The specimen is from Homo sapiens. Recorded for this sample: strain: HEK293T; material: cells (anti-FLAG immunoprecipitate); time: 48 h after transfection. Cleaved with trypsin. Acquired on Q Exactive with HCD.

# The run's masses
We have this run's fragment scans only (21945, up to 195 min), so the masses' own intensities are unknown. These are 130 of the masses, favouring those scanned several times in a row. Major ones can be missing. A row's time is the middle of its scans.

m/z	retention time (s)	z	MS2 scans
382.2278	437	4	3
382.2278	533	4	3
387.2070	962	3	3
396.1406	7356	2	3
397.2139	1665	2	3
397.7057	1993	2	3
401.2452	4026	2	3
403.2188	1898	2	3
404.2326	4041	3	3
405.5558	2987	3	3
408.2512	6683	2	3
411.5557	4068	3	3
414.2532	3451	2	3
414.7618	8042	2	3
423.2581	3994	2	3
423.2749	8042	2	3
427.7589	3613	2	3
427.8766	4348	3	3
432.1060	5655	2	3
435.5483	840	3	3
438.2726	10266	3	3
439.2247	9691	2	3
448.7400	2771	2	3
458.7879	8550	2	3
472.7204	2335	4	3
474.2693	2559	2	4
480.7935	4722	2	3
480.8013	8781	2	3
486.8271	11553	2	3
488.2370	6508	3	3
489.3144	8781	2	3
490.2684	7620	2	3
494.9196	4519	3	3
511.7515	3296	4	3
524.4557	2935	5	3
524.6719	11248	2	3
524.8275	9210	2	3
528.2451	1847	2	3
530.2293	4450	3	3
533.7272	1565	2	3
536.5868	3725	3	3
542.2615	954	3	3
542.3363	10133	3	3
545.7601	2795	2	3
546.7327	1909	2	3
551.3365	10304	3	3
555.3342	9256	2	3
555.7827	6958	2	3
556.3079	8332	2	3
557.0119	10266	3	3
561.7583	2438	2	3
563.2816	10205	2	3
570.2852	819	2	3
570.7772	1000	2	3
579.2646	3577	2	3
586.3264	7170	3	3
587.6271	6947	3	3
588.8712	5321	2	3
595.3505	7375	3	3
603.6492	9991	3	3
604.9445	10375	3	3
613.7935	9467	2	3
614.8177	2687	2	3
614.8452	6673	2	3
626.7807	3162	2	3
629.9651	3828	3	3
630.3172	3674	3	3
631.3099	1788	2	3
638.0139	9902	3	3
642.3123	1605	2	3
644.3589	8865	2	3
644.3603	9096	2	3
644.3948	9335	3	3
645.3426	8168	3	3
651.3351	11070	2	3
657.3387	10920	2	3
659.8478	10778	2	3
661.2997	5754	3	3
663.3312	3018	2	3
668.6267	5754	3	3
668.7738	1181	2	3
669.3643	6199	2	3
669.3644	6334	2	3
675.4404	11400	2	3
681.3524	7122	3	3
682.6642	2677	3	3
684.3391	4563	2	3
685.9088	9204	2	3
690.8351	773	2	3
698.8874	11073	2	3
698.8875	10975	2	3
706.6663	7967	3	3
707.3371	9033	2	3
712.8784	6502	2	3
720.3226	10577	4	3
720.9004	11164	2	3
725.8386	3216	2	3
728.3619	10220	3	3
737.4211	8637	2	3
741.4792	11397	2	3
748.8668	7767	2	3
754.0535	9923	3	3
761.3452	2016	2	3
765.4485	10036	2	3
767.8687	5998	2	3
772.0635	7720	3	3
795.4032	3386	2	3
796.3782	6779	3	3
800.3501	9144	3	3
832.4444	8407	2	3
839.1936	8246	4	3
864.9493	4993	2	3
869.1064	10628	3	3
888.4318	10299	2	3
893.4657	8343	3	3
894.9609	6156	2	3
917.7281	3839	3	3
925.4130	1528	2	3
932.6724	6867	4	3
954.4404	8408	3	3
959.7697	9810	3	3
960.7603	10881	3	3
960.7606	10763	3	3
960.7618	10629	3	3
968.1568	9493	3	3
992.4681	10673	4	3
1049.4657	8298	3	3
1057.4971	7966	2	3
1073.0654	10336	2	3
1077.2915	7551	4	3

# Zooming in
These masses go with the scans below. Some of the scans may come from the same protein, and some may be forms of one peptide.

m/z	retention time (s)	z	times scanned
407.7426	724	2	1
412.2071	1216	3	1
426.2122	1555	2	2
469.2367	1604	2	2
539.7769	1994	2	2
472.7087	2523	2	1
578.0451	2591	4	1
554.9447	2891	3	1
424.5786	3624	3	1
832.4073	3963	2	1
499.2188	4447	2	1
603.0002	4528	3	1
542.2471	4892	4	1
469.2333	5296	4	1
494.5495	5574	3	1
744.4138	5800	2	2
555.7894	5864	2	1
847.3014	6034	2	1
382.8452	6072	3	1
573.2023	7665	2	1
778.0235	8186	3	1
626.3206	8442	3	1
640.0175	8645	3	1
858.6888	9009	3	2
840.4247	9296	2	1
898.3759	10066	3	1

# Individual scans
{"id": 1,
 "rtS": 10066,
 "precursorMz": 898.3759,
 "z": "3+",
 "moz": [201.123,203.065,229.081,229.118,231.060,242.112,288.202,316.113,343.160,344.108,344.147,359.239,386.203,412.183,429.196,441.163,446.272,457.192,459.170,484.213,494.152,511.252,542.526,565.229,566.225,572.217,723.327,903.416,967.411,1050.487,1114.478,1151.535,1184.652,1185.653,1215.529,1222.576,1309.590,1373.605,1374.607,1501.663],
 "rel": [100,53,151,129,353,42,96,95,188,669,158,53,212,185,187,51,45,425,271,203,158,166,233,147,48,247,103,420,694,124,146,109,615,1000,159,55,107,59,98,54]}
Match: (ac)-ADDLDFETGDAGASATFPM(ox)QC(mmts)SALR (prob. 99%)
Protein: Eukaryotic translation initiation factor 5A-1 (EIF5A, P63241) (or a close relative)
Peaks accounted for: 229.081 [b2]; 288.202 [y2]; 316.113 [a3]; 344.108 [b3]; 344.147 [internal DDL]; 359.239 [y3]; 429.196 [a4]; 446.272 [y4]; 457.192 [b4]; 459.170 [internal DDLD]; 484.213 [y8(2+)]; 572.217 [b5]; 723.327 [y6]; 903.416 [y8-64]; 967.411 [y8]; 1050.487 [y9-64]; 1114.478 [y9]; 1151.535 [y10-64]; 1215.529 [y10]; 1373.605 [y12]; 1501.663 [y14]

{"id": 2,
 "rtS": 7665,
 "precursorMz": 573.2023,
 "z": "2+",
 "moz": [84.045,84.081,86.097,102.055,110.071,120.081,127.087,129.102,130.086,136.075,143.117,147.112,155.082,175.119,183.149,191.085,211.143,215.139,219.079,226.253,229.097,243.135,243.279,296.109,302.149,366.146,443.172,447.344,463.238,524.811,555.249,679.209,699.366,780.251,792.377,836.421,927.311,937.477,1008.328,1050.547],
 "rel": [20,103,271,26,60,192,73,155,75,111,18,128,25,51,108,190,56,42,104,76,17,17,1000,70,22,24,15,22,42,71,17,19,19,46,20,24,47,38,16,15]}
Match: M(ox)AFTC(mmts)SFC(mmts)K (prob. 99%)
Protein: DBIRD complex subunit ZNF326 (ZNF326, Q5BKZ1)
Peaks accounted for: 84.081 [K-17 immonium]; 120.081 [F immonium]; 129.102 [y1-18]; 130.086 [y1-17]; 147.112 [y1]; 155.082 [b2-64]; 191.085 [a2]; 219.079 [b2]; 296.109 [y2]; 302.149 [b3-64]; 366.146 [b3]; 443.172 [y3]; 679.209 [y5]; 780.251 [y6]; 927.311 [y7]

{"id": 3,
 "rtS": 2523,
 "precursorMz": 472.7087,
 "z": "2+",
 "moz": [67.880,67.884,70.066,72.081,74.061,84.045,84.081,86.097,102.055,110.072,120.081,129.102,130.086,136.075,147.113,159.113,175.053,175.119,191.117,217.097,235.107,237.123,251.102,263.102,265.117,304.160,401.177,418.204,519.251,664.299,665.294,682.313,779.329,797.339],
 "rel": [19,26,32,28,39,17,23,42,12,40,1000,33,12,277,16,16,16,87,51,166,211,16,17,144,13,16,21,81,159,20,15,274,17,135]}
Match: FDYTNER (prob. 99%)
Protein: DNA-directed RNA polymerase II subunit RPB1 (POLR2A, P24928)
Peaks accounted for: 74.061 [T immonium]; 84.045 [E-18 immonium]; 102.055 [E immonium]; 120.081 [F immonium]; 136.075 [Y immonium]; 175.119 [y1]; 235.107 [a2]; 237.123 [internal YT-28]; 263.102 [b2]; 265.117 [internal YT]; 304.160 [y2]; 401.177 [y3-17]; 418.204 [y3]; 519.251 [y4]; 664.299 [y5-18]; 682.313 [y5]; 779.329 [y6-18]; 797.339 [y6]

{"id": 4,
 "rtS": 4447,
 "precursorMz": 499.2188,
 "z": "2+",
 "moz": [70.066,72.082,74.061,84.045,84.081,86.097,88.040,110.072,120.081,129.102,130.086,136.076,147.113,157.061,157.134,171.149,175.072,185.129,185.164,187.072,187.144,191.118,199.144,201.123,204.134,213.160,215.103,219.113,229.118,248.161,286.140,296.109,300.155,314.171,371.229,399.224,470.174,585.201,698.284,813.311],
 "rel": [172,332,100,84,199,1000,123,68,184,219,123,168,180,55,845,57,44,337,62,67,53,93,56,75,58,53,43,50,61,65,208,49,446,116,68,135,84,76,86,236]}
Match: ALDLDSSC(mmts)K (prob. 99%)
Protein: Stress-induced-phosphoprotein 1 (STIP1, P31948)
Peaks accounted for: 84.081 [K-17 immonium]; 86.097 [L/I immonium]; 88.040 [D immonium]; 129.102 [y1-18]; 130.086 [y1-17]; 147.113 [y1]; 157.061 [internal SS-18]; 157.134 [a2]; 175.072 [internal SS]; 185.129 [b2]; 201.123 [internal LD-28]; 229.118 [internal LD]; 296.109 [y2]; 300.155 [b3]; 470.174 [y4]; 585.201 [y5]; 698.284 [y6]; 813.311 [y7]

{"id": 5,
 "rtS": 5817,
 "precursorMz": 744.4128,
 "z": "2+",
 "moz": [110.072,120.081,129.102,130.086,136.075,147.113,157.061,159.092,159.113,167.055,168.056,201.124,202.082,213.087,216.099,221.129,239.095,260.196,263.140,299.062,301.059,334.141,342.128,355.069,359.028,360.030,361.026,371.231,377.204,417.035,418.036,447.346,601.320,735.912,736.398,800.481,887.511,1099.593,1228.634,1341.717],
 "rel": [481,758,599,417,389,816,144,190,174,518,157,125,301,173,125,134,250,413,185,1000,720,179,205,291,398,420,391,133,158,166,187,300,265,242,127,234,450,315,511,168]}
Match: RVQFGVLSPDELK (prob. 90%)
Protein: DNA-directed RNA polymerase II subunit RPB1 (POLR2A, P24928)
Peaks accounted for: 120.081 [F immonium]; 129.102 [y1-18]; 130.086 [y1-17]; 147.113 [y1]; 260.196 [y2]; 342.128 [internal PDE]; 371.231 [y3-18]; 601.320 [y5]; 800.481 [b7]; 887.511 [b8]; 1099.593 [b10]; 1228.634 [b11]; 1341.717 [b12]

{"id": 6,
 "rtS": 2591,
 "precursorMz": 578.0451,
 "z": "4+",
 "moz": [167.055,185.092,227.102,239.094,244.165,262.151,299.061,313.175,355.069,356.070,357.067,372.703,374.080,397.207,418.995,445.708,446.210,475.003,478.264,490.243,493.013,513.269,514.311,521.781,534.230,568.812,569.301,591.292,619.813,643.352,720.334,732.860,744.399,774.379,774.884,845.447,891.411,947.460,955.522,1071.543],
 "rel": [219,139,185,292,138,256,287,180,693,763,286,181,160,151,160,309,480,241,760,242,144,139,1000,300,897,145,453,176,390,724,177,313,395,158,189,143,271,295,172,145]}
Match: RM(ox)SVTEGGIKYPETTEGGRPK (prob. 99%)
Protein: DNA-directed RNA polymerase II subunit RPB1 (POLR2A, P24928)
Peaks accounted for: 244.165 [y2]; 313.175 [y6-18(2+)]; 372.703 [y7(2+)]; 490.243 [b4]; 514.311 [y5]; 591.292 [b5]; 619.813 [b11(2+)]; 643.352 [y6]; 720.334 [b6]; 732.860 [b13(2+)]; 744.399 [y7]; 774.379 [b14-18(2+)]; 774.884 [b14-18(2+) iso1]; 845.447 [y8]; 947.460 [b9]; 1071.543 [y10]

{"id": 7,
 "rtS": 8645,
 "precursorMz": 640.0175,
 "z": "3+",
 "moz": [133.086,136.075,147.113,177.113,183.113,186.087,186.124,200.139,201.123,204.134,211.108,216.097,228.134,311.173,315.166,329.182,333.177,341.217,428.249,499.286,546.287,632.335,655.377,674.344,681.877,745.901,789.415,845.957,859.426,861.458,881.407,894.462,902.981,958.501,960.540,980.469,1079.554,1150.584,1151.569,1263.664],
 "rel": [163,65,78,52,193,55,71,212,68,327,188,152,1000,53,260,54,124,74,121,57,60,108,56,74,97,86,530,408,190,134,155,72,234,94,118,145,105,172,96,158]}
Match: unassigned

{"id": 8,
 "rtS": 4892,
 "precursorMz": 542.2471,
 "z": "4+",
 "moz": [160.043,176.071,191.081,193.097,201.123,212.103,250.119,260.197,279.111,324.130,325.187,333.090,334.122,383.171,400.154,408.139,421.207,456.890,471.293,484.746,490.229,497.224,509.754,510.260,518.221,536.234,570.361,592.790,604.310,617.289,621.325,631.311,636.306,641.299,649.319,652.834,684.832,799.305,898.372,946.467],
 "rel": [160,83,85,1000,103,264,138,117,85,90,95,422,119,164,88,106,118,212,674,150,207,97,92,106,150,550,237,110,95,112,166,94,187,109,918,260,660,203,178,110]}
Match: KYEDIC(mmts)PSTHNM(ox)DVPNIK (prob. 99%)
Protein: Eukaryotic translation initiation factor 5A-1 (EIF5A, P63241) (or a close relative)
Peaks accounted for: 212.103 [internal PN]; 260.197 [y2]; 325.187 [internal PNI]; 408.139 [internal YED]; 421.207 [b3]; 456.890 [y12(3+)]; 471.293 [y4]; 518.221 [b4-18]; 536.234 [b4]; 570.361 [y5]; 592.790 [y10(2+)]; 604.310 [y11-64(2+)]; 621.325 [a5]; 631.311 [b5-18]; 636.306 [y11(2+)]; 649.319 [b5]; 652.834 [y12-64(2+)]; 684.832 [y12(2+)]; 946.467 [y8]

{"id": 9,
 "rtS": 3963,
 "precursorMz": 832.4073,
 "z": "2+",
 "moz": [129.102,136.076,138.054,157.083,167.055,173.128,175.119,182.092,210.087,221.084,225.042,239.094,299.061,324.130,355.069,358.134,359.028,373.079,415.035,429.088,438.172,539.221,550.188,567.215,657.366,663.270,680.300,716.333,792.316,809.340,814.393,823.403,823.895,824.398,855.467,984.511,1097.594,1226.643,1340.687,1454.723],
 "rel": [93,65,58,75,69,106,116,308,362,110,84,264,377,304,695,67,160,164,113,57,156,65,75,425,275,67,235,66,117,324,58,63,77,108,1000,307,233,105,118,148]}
Match: unassigned

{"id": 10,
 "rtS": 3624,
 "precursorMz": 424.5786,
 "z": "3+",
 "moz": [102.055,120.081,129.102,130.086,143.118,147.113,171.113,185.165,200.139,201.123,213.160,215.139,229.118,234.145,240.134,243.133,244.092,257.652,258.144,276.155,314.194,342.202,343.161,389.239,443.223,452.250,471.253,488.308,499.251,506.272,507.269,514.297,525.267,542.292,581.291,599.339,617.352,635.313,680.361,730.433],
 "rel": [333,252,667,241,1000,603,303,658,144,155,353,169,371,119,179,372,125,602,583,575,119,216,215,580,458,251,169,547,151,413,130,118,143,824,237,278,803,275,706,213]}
Match: AKQDVIEVIEK (prob. 99%)
Protein: DNA-directed RNA polymerase II subunit RPB1 (POLR2A, P24928)
Peaks accounted for: 102.055 [E immonium]; 129.102 [y1-18]; 130.086 [y1-17]; 147.113 [y1]; 185.165 [internal VI-28]; 200.139 [b2]; 201.123 [internal EV-28]; 213.160 [internal VI]; 215.139 [internal IE-28]; 229.118 [internal EV]; 243.133 [internal IE]; 244.092 [internal QD]; 258.144 [y2-18]; 276.155 [y2]; 342.202 [internal VIE]; 343.161 [internal QDV]; 389.239 [y3]; 443.223 [b4]; 471.253 [internal KQDV]; 488.308 [y4]; 514.297 [a5]; 525.267 [b5-17]; 542.292 [b5]; 599.339 [y5-18]; 617.352 [y5]; 730.433 [y6]

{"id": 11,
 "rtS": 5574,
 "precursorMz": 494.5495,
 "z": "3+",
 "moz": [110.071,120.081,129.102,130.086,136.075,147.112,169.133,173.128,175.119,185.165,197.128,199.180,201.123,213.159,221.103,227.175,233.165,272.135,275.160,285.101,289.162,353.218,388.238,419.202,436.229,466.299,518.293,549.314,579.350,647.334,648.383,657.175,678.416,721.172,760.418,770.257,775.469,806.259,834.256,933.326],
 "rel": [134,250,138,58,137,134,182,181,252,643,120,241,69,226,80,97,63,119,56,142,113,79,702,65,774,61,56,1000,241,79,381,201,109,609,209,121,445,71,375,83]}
Match: HM(ox)C(mmts)DGDIVIFNR (prob. 99%)
Protein: DNA-directed RNA polymerase II subunit RPB1 (POLR2A, P24928)
Peaks accounted for: 110.071 [H immonium]; 120.081 [F immonium]; 175.119 [y1]; 185.165 [internal IV-28]; 213.159 [internal IV]; 221.103 [b2-64]; 272.135 [y2-17]; 275.160 [y4(2+)]; 285.101 [b2]; 289.162 [y2]; 419.202 [y3-17]; 436.229 [y3]; 549.314 [y4]; 648.383 [y5]; 657.175 [b6-64]; 721.172 [b6]; 770.257 [b7-64]; 806.259 [a7]; 834.256 [b7]; 933.326 [b8]

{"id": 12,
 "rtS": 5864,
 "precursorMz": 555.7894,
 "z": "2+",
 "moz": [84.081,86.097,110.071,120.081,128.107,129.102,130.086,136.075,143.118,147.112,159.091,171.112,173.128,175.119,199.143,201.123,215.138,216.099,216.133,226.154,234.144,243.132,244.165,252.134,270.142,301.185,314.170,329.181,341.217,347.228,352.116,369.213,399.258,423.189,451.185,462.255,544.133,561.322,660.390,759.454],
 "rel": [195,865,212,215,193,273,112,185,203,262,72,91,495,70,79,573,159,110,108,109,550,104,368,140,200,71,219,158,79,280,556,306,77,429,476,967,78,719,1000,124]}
Match: VTC(triox)VVVDISK (prob. 90%)
Peaks accounted for: 84.081 [K-17 immonium]; 86.097 [L/I immonium]; 129.102 [y1-18]; 130.086 [y1-17]; 147.112 [y1]; 173.128 [a2]; 199.143 [internal VV]; 201.123 [b2]; 216.133 [y2-18]; 234.144 [y2]; 314.170 [internal VVD]; 347.228 [y3]; 352.116 [b3]; 423.189 [a4]; 451.185 [b4]; 462.255 [y4]; 561.322 [y5]; 660.390 [y6]; 759.454 [y7]

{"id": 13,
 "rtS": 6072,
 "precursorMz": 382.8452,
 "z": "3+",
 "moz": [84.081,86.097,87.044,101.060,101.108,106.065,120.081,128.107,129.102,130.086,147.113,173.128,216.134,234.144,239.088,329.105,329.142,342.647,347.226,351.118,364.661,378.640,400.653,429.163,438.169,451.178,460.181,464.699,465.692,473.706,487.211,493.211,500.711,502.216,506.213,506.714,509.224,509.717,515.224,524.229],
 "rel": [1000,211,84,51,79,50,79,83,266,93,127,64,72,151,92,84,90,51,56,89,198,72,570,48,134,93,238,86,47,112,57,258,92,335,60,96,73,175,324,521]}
Compared with scan 12, this peptide measures about 35.95 Da heavier. Recurring here: that scan's y1, y2 and y3.
Match: VTC(mmts)VVVDISK with a calcium ion in place of two protons (+37.947 Da); the site is not settled (prob. 90%)
Peaks accounted for: 84.081 [K-17 immonium]; 86.097 [L/I immonium]; 101.108 [K immonium]; 129.102 [y1-18]; 130.086 [y1-17]; 147.113 [y1]; 173.128 [a2]; 216.134 [y2-18]; 234.144 [y2]; 347.226 [y3]; 464.699 [y8-18(2+)]; 473.706 [y8(2+)]; 515.224 [y9-18(2+)]; 524.229 [y9(2+)]

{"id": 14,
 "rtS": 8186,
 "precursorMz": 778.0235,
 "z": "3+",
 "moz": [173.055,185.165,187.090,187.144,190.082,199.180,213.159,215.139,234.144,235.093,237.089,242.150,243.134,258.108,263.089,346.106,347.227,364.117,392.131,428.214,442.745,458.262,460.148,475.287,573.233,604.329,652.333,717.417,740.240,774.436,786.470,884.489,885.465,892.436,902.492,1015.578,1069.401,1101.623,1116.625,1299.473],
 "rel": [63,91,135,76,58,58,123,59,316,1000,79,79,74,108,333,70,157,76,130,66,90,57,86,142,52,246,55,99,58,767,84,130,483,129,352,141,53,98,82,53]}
Match: C(mmts)IESNM(ox)LTDM(ox)TLQGIEQISK (prob. 99%)
Protein: DNA-directed RNA polymerase II subunit RPB1 (POLR2A, P24928)
Peaks accounted for: 187.144 [internal LT-28]; 215.139 [internal LT]; 234.144 [y2]; 235.093 [a2]; 242.150 [internal LQ]; 243.134 [internal IE]; 258.108 [internal EQ]; 263.089 [b2]; 346.106 [internal TDM(ox)-18]; 347.227 [y3]; 364.117 [internal TDM(ox)]; 392.131 [b3]; 428.214 [internal QGIE]; 442.745 [y8-18(2+)]; 458.262 [y4-17]; 475.287 [y4]; 604.329 [y5]; 717.417 [y6]; 740.240 [b6]; 774.436 [y7]; 884.489 [y8-18]; 885.465 [y8-17]; 902.492 [y8]; 1015.578 [y9]; 1069.401 [b9]; 1116.625 [y10]; 1299.473 [b11-18]

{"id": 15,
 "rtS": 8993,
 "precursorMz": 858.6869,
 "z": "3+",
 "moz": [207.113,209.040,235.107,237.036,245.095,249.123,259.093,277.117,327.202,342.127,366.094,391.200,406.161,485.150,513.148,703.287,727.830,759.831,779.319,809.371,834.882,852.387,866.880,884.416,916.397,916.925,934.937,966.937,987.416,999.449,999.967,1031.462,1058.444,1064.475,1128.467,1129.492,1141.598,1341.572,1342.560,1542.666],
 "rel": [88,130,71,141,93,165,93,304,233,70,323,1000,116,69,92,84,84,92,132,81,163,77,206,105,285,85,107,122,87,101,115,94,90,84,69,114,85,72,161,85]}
Match: C(mmts)SFEETVDVLM(ox)EAAAHGESDPM(ox)K (prob. 99%)
Protein: DNA-directed RNA polymerase II subunit RPB1 (POLR2A, P24928)
Peaks accounted for: 207.113 [internal SF-28]; 209.040 [a2]; 235.107 [internal SF]; 237.036 [b2]; 245.095 [internal PM(ox)]; 259.093 [internal EE]; 277.117 [y2-17]; 327.202 [y3-64]; 366.094 [b3-18]; 391.200 [y3]; 406.161 [internal FEE]; 485.150 [a4]; 513.148 [b4]; 703.287 [y13(2+)]; 727.830 [y14-64(2+)]; 759.831 [y14(2+)]; 779.319 [y7]; 809.371 [y15(2+)]; 834.882 [y16-64(2+)]; 852.387 [y8-64]; 866.880 [y16(2+)]; 916.397 [y8]; 934.937 [y18-64(2+)]; 966.937 [y18(2+)]; 987.416 [y9]; 1031.462 [y19(2+)]; 1058.444 [y10]; 1129.492 [y11]; 1341.572 [y13-64]

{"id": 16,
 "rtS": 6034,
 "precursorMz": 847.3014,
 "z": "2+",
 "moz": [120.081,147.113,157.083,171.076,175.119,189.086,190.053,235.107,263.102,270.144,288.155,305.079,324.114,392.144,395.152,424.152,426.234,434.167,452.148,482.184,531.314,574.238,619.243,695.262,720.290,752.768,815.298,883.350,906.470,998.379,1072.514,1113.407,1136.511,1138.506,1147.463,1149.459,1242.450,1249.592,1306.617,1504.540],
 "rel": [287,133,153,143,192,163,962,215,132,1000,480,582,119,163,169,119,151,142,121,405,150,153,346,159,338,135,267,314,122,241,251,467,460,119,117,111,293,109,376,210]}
Match: (ac)-M(ox)DFEDDYTHSAC(mmts)R (prob. 99%)
Protein: DBIRD complex subunit ZNF326 (ZNF326, Q5BKZ1)
Peaks accounted for: 120.081 [F immonium]; 175.119 [y1]; 190.053 [b1]; 235.107 [internal DF-28]; 263.102 [internal DF]; 305.079 [b2]; 324.114 [y2]; 392.144 [internal DFE]; 395.152 [y3]; 424.152 [a3]; 452.148 [b3]; 482.184 [y4]; 619.243 [y5]; 695.262 [y11(2+)]; 720.290 [y6]; 752.768 [y12(2+)]; 815.298 [precursor-64(2+)]; 883.350 [y7]; 998.379 [y8]; 1113.407 [y9]; 1242.450 [y10]; 1504.540 [y12]

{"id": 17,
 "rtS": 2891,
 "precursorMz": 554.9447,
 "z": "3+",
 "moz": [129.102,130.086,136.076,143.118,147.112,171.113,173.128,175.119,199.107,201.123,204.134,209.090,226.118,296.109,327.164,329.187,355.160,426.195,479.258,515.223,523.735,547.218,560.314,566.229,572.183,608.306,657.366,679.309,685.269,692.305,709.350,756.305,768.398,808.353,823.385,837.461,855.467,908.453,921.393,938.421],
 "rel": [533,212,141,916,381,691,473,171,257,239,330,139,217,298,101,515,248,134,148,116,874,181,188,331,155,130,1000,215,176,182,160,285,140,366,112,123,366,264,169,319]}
Match: AHNNELEPTPGNTLR (prob. 90%)
Protein: DNA-directed RNA polymerase II subunit RPB1 (POLR2A, P24928)
Peaks accounted for: 175.119 [y1]; 329.187 [y6(2+)]; 560.314 [y5]; 566.229 [b5]; 657.366 [y6]; 679.309 [b6]; 808.353 [b7]; 837.461 [y8-18]; 855.467 [y8]

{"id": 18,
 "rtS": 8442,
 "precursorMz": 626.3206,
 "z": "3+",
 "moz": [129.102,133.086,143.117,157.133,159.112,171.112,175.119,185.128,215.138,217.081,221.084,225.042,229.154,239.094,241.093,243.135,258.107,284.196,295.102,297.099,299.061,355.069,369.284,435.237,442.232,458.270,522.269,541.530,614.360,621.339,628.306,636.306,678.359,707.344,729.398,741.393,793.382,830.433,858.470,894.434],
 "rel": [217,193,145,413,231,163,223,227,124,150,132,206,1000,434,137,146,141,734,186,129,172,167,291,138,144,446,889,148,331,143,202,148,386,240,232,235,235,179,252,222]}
Match: ALQEWILETDGVSLM(ox)R (prob. 99%)
Protein: DNA-directed RNA polymerase II subunit RPB1 (POLR2A, P24928)
Peaks accounted for: 157.133 [a2]; 175.119 [y1]; 185.128 [b2]; 435.237 [y3]; 442.232 [b4]; 458.270 [y4-64]; 522.269 [y4]; 614.360 [y6-64]; 621.339 [y5]; 628.306 [b5]; 678.359 [y6]; 741.393 [b6]; 793.382 [y7]; 830.433 [y8-64]; 894.434 [y8]

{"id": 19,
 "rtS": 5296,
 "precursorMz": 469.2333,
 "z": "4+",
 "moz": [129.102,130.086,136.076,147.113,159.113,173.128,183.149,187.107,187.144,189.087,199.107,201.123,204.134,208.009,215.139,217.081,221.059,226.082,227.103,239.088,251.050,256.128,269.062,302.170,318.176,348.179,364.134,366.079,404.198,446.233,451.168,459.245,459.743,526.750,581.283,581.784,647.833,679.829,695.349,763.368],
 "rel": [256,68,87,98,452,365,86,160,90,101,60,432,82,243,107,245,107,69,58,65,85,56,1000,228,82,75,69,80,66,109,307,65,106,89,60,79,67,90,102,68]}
Match: SVSELPIM(ox)HQDW(kyn)LNGK (prob. 35%); another sequence or form (prob. 65%)
Peaks accounted for: 129.102 [y1-18]; 130.086 [y1-17]; 147.113 [y1]; 159.113 [a2]; 187.107 [b2]; 204.134 [y2]; 256.128 [b3-18]; 318.176 [y3]; 647.833 [y11-64(2+)]; 679.829 [y11(2+)]

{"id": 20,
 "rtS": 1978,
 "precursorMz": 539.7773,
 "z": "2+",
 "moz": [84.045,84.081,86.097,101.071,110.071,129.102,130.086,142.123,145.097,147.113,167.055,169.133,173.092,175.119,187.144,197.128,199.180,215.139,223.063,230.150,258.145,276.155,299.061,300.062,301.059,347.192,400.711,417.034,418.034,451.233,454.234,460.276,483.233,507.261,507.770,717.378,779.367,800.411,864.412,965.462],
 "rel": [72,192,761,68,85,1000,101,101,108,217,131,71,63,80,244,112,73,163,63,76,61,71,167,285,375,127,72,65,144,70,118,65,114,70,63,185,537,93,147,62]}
Match: LTM(ox)EQIAEK (prob. 99%)
Protein: DNA-directed RNA polymerase II subunit RPB1 (POLR2A, P24928)
Peaks accounted for: 84.045 [E-18 immonium]; 84.081 [K-17 immonium]; 86.097 [L/I immonium]; 101.071 [Q immonium]; 129.102 [y1-18]; 130.086 [y1-17]; 147.113 [y1]; 187.144 [a2]; 197.128 [b2-18]; 215.139 [b2]; 258.145 [y2-18]; 276.155 [y2]; 347.192 [y3]; 451.233 [y8-64(2+)]; 460.276 [y4]; 483.233 [y8(2+)]; 717.378 [y6]; 800.411 [y7-64]; 864.412 [y7]; 965.462 [y8]

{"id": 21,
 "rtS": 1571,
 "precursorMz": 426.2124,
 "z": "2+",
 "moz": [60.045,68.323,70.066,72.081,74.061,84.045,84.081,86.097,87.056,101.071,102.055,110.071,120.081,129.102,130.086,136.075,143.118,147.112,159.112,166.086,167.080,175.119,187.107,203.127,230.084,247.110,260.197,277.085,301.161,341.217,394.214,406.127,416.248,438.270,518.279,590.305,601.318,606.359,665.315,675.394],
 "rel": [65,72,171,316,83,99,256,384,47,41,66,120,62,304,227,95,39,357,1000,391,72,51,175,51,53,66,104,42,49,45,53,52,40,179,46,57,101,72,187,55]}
Match: SVM(ox)EELK (prob. 99%)
Protein: Protein mago nashi homolog 2 (MAGOHB, Q96A72) (or a close relative)
Peaks accounted for: 60.045 [a1]; 72.081 [V immonium]; 84.045 [E-18 immonium]; 84.081 [K-17 immonium]; 86.097 [L/I immonium]; 102.055 [E immonium]; 129.102 [y1-18]; 130.086 [y1-17]; 147.112 [y1]; 159.112 [a2]; 187.107 [b2]; 247.110 [internal VM(ox)]; 260.197 [y2]; 277.085 [internal M(ox)E]; 394.214 [precursor-64(2+)]; 406.127 [internal M(ox)EE]; 518.279 [y4]; 601.318 [y5-64]; 665.315 [y5]

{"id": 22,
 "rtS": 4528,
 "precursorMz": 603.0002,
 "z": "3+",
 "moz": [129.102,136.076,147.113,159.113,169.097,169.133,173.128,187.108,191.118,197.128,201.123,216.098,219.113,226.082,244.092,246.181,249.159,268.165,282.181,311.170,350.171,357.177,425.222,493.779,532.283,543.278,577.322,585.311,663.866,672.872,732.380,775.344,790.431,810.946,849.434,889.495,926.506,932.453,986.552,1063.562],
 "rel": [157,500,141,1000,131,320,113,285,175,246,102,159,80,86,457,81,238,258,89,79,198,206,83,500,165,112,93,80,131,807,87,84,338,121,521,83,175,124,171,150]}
Match: SVYIPALHSSVQQHLK (prob. 90%)
Protein: DBIRD complex subunit ZNF326 (ZNF326, Q5BKZ1)
Peaks accounted for: 129.102 [y1-18]; 136.076 [Y immonium]; 147.113 [y1]; 159.113 [a2]; 169.097 [b2-18]; 187.108 [b2]; 282.181 [internal IPA]; 350.171 [b3]; 532.283 [y9(2+)]; 663.866 [y12-18(2+)]; 672.872 [y12(2+)]; 810.946 [y14(2+)]; 926.506 [y8]; 1063.562 [y9]

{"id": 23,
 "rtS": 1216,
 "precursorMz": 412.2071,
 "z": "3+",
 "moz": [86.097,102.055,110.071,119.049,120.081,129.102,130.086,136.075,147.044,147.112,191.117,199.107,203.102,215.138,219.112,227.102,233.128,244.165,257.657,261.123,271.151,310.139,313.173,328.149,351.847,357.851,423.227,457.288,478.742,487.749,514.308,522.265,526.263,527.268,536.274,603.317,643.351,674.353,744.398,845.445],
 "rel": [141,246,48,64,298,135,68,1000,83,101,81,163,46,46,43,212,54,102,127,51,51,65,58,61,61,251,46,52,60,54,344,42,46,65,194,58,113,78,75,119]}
Against scan 6, this peptide measures about 1074.55 Da lighter. Shared peaks include scan 6's y2, y5, y6, y7 and y8.
Match: YPETTEGGRPK (prob. 99%)
Protein: DNA-directed RNA polymerase II subunit RPB1 (POLR2A, P24928)
Peaks accounted for: 102.055 [E immonium]; 129.102 [y1-18]; 130.086 [y1-17]; 136.075 [Y immonium]; 147.112 [y1]; 199.107 [internal PE-28]; 203.102 [internal TT]; 227.102 [internal PE]; 233.128 [a2]; 244.165 [y2]; 257.657 [y5(2+)]; 261.123 [b2]; 271.151 [internal GGR]; 310.139 [internal PET-18]; 313.173 [y6-18(2+)]; 328.149 [internal PET]; 357.851 [y10(3+)]; 423.227 [y8(2+)]; 457.288 [y4]; 478.742 [y9-18(2+)]; 487.749 [y9(2+)]; 514.308 [y5]; 527.268 [y10-18(2+)]; 536.274 [y10(2+)]; 643.351 [y6]; 744.398 [y7]; 845.445 [y8]

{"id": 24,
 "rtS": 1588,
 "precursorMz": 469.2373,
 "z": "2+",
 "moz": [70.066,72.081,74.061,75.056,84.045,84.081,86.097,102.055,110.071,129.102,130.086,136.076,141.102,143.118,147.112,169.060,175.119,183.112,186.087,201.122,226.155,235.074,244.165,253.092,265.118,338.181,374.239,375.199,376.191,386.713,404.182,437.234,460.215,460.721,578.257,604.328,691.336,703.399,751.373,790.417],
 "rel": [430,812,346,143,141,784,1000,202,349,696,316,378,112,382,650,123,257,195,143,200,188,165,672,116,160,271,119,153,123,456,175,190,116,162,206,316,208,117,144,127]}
Match: M(ox)SVTEGGIK (prob. 99%)
Protein: DNA-directed RNA polymerase II subunit RPB1 (POLR2A, P24928)
Peaks accounted for: 72.081 [V immonium]; 74.061 [T immonium]; 84.045 [E-18 immonium]; 84.081 [K-17 immonium]; 86.097 [L/I immonium]; 102.055 [E immonium]; 129.102 [y1-18]; 130.086 [y1-17]; 147.112 [y1]; 235.074 [b2]; 374.239 [y4]; 386.713 [y8-18(2+)]; 437.234 [precursor-64(2+)]; 460.721 [precursor-17(2+)]; 604.328 [y6]; 703.399 [y7]

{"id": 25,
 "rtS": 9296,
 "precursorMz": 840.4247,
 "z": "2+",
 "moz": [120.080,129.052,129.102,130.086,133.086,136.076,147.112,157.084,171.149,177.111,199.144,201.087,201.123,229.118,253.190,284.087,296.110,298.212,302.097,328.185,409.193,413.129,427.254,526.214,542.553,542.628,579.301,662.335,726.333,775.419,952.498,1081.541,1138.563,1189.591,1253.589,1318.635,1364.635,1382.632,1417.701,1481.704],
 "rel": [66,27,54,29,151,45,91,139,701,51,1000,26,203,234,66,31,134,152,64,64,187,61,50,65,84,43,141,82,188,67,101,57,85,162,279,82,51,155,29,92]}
Match: VVVEN(deam)GELIM(ox)GILC(mmts)K (prob. 99%)
Protein: DNA-directed RNA polymerase II subunit RPB1 (POLR2A, P24928)
Peaks accounted for: 129.102 [y1-18]; 130.086 [y1-17]; 147.112 [y1]; 171.149 [a2]; 199.144 [b2]; 201.123 [internal VE-28]; 229.118 [internal VE]; 284.087 [internal EN(deam)G-18]; 296.110 [y2]; 298.212 [b3]; 302.097 [internal EN(deam)G]; 328.185 [internal VVE]; 409.193 [y3]; 427.254 [b4]; 579.301 [y5]; 662.335 [y6-64]; 726.333 [y6]; 775.419 [y7-64]; 952.498 [y8]; 1081.541 [y9]; 1138.563 [y10]; 1189.591 [y11-64]; 1253.589 [y11]; 1318.635 [y12-64]; 1382.632 [y12]; 1417.701 [y13-64]; 1481.704 [y13]

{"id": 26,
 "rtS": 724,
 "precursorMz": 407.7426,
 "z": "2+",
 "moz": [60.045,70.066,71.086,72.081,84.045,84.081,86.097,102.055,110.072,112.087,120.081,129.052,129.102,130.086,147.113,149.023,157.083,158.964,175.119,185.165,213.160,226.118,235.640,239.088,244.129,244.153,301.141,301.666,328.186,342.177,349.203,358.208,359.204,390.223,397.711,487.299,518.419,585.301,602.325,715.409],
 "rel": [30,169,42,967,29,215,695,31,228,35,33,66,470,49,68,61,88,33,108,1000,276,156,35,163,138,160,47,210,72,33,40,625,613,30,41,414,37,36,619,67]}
Match: VLDKPSR (prob. 99%)
Protein: Periphilin-1 (PPHLN1, Q8NEY8)
Peaks accounted for: 60.045 [S immonium]; 70.066 [P immonium]; 72.081 [V immonium]; 84.081 [K-17 immonium]; 86.097 [L/I immonium]; 112.087 [R-17 immonium]; 175.119 [y1]; 185.165 [a2]; 213.160 [b2]; 235.640 [y4-17(2+)]; 244.129 [internal DK]; 244.153 [y4(2+)]; 301.666 [y5(2+)]; 328.186 [b3]; 342.177 [y3-17]; 349.203 [y6-18(2+)]; 358.208 [y6(2+)]; 359.204 [y3]; 487.299 [y4]; 585.301 [y5-17]; 602.325 [y5]; 715.409 [y6]

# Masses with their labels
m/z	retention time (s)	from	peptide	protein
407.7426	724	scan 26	VLDKPSR	PPHLN1
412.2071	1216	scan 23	YPETTEGGRPK	POLR2A
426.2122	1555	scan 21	SVM(ox)EELK	MAGOHB (or a close relative)
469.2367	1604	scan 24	M(ox)SVTEGGIK	POLR2A
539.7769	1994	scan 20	LTM(ox)EQIAEK	POLR2A
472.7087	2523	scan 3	FDYTNER	POLR2A
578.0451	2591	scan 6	RM(ox)SVTEGGIKYPETTEGGRPK	POLR2A
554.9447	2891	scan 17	AHNNELEPTPGNTLR	POLR2A
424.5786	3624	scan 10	AKQDVIEVIEK	POLR2A
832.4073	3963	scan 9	unknown	-
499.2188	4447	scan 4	ALDLDSSC(mmts)K	STIP1
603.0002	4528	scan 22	SVYIPALHSSVQQHLK	ZNF326
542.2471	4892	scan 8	KYEDIC(mmts)PSTHNM(ox)DVPNIK	EIF5A (or a close relative)
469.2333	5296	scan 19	SVSELPIM(ox)HQDW(kyn)LNGK (only a guess)	-
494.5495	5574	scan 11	HM(ox)C(mmts)DGDIVIFNR	POLR2A
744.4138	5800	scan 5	RVQFGVLSPDELK	POLR2A
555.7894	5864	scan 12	VTC(triox)VVVDISK	-
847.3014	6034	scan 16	(ac)-M(ox)DFEDDYTHSAC(mmts)R	ZNF326
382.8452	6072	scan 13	VTC(mmts)VVVDISK, carrying a calcium ion in place of two protons (+37.947 Da) at an undetermined site	-
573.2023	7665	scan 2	M(ox)AFTC(mmts)SFC(mmts)K	ZNF326
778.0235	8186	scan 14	C(mmts)IESNM(ox)LTDM(ox)TLQGIEQISK	POLR2A
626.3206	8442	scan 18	ALQEWILETDGVSLM(ox)R	POLR2A
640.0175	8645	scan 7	unknown	-
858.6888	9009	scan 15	C(mmts)SFEETVDVLM(ox)EAAAHGESDPM(ox)K	POLR2A
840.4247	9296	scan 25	VVVEN(deam)GELIM(ox)GILC(mmts)K	POLR2A
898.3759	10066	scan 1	(ac)-ADDLDFETGDAGASATFPM(ox)QC(mmts)SALR	EIF5A (or a close relative)

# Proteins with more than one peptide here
- Scans 1 and 8: 2 peptides of Eukaryotic translation initiation factor 5A-1 (EIF5A, P63241). These scans cover residues 2-26 and 68-85 of its 154 residues. Each could also come from a close relative.
- Scans 2, 16 and 22: 3 peptides of DBIRD complex subunit ZNF326 (ZNF326, Q5BKZ1). These scans cover residues 1-13, 310-318 and 411-426 of its 582 residues.
- Scans 3, 5, 6, 10, 11, 14, 15, 17, 18, 20, 23, 24 and 25: 13 peptides of DNA-directed RNA polymerase II subunit RPB1 (POLR2A, P24928). These scans cover residues 20-53, 449-460, 628-642, 709-734, 922-928, 1226-1234, 1287-1306, 1330-1345 and 1430-1452 of its 1970 residues.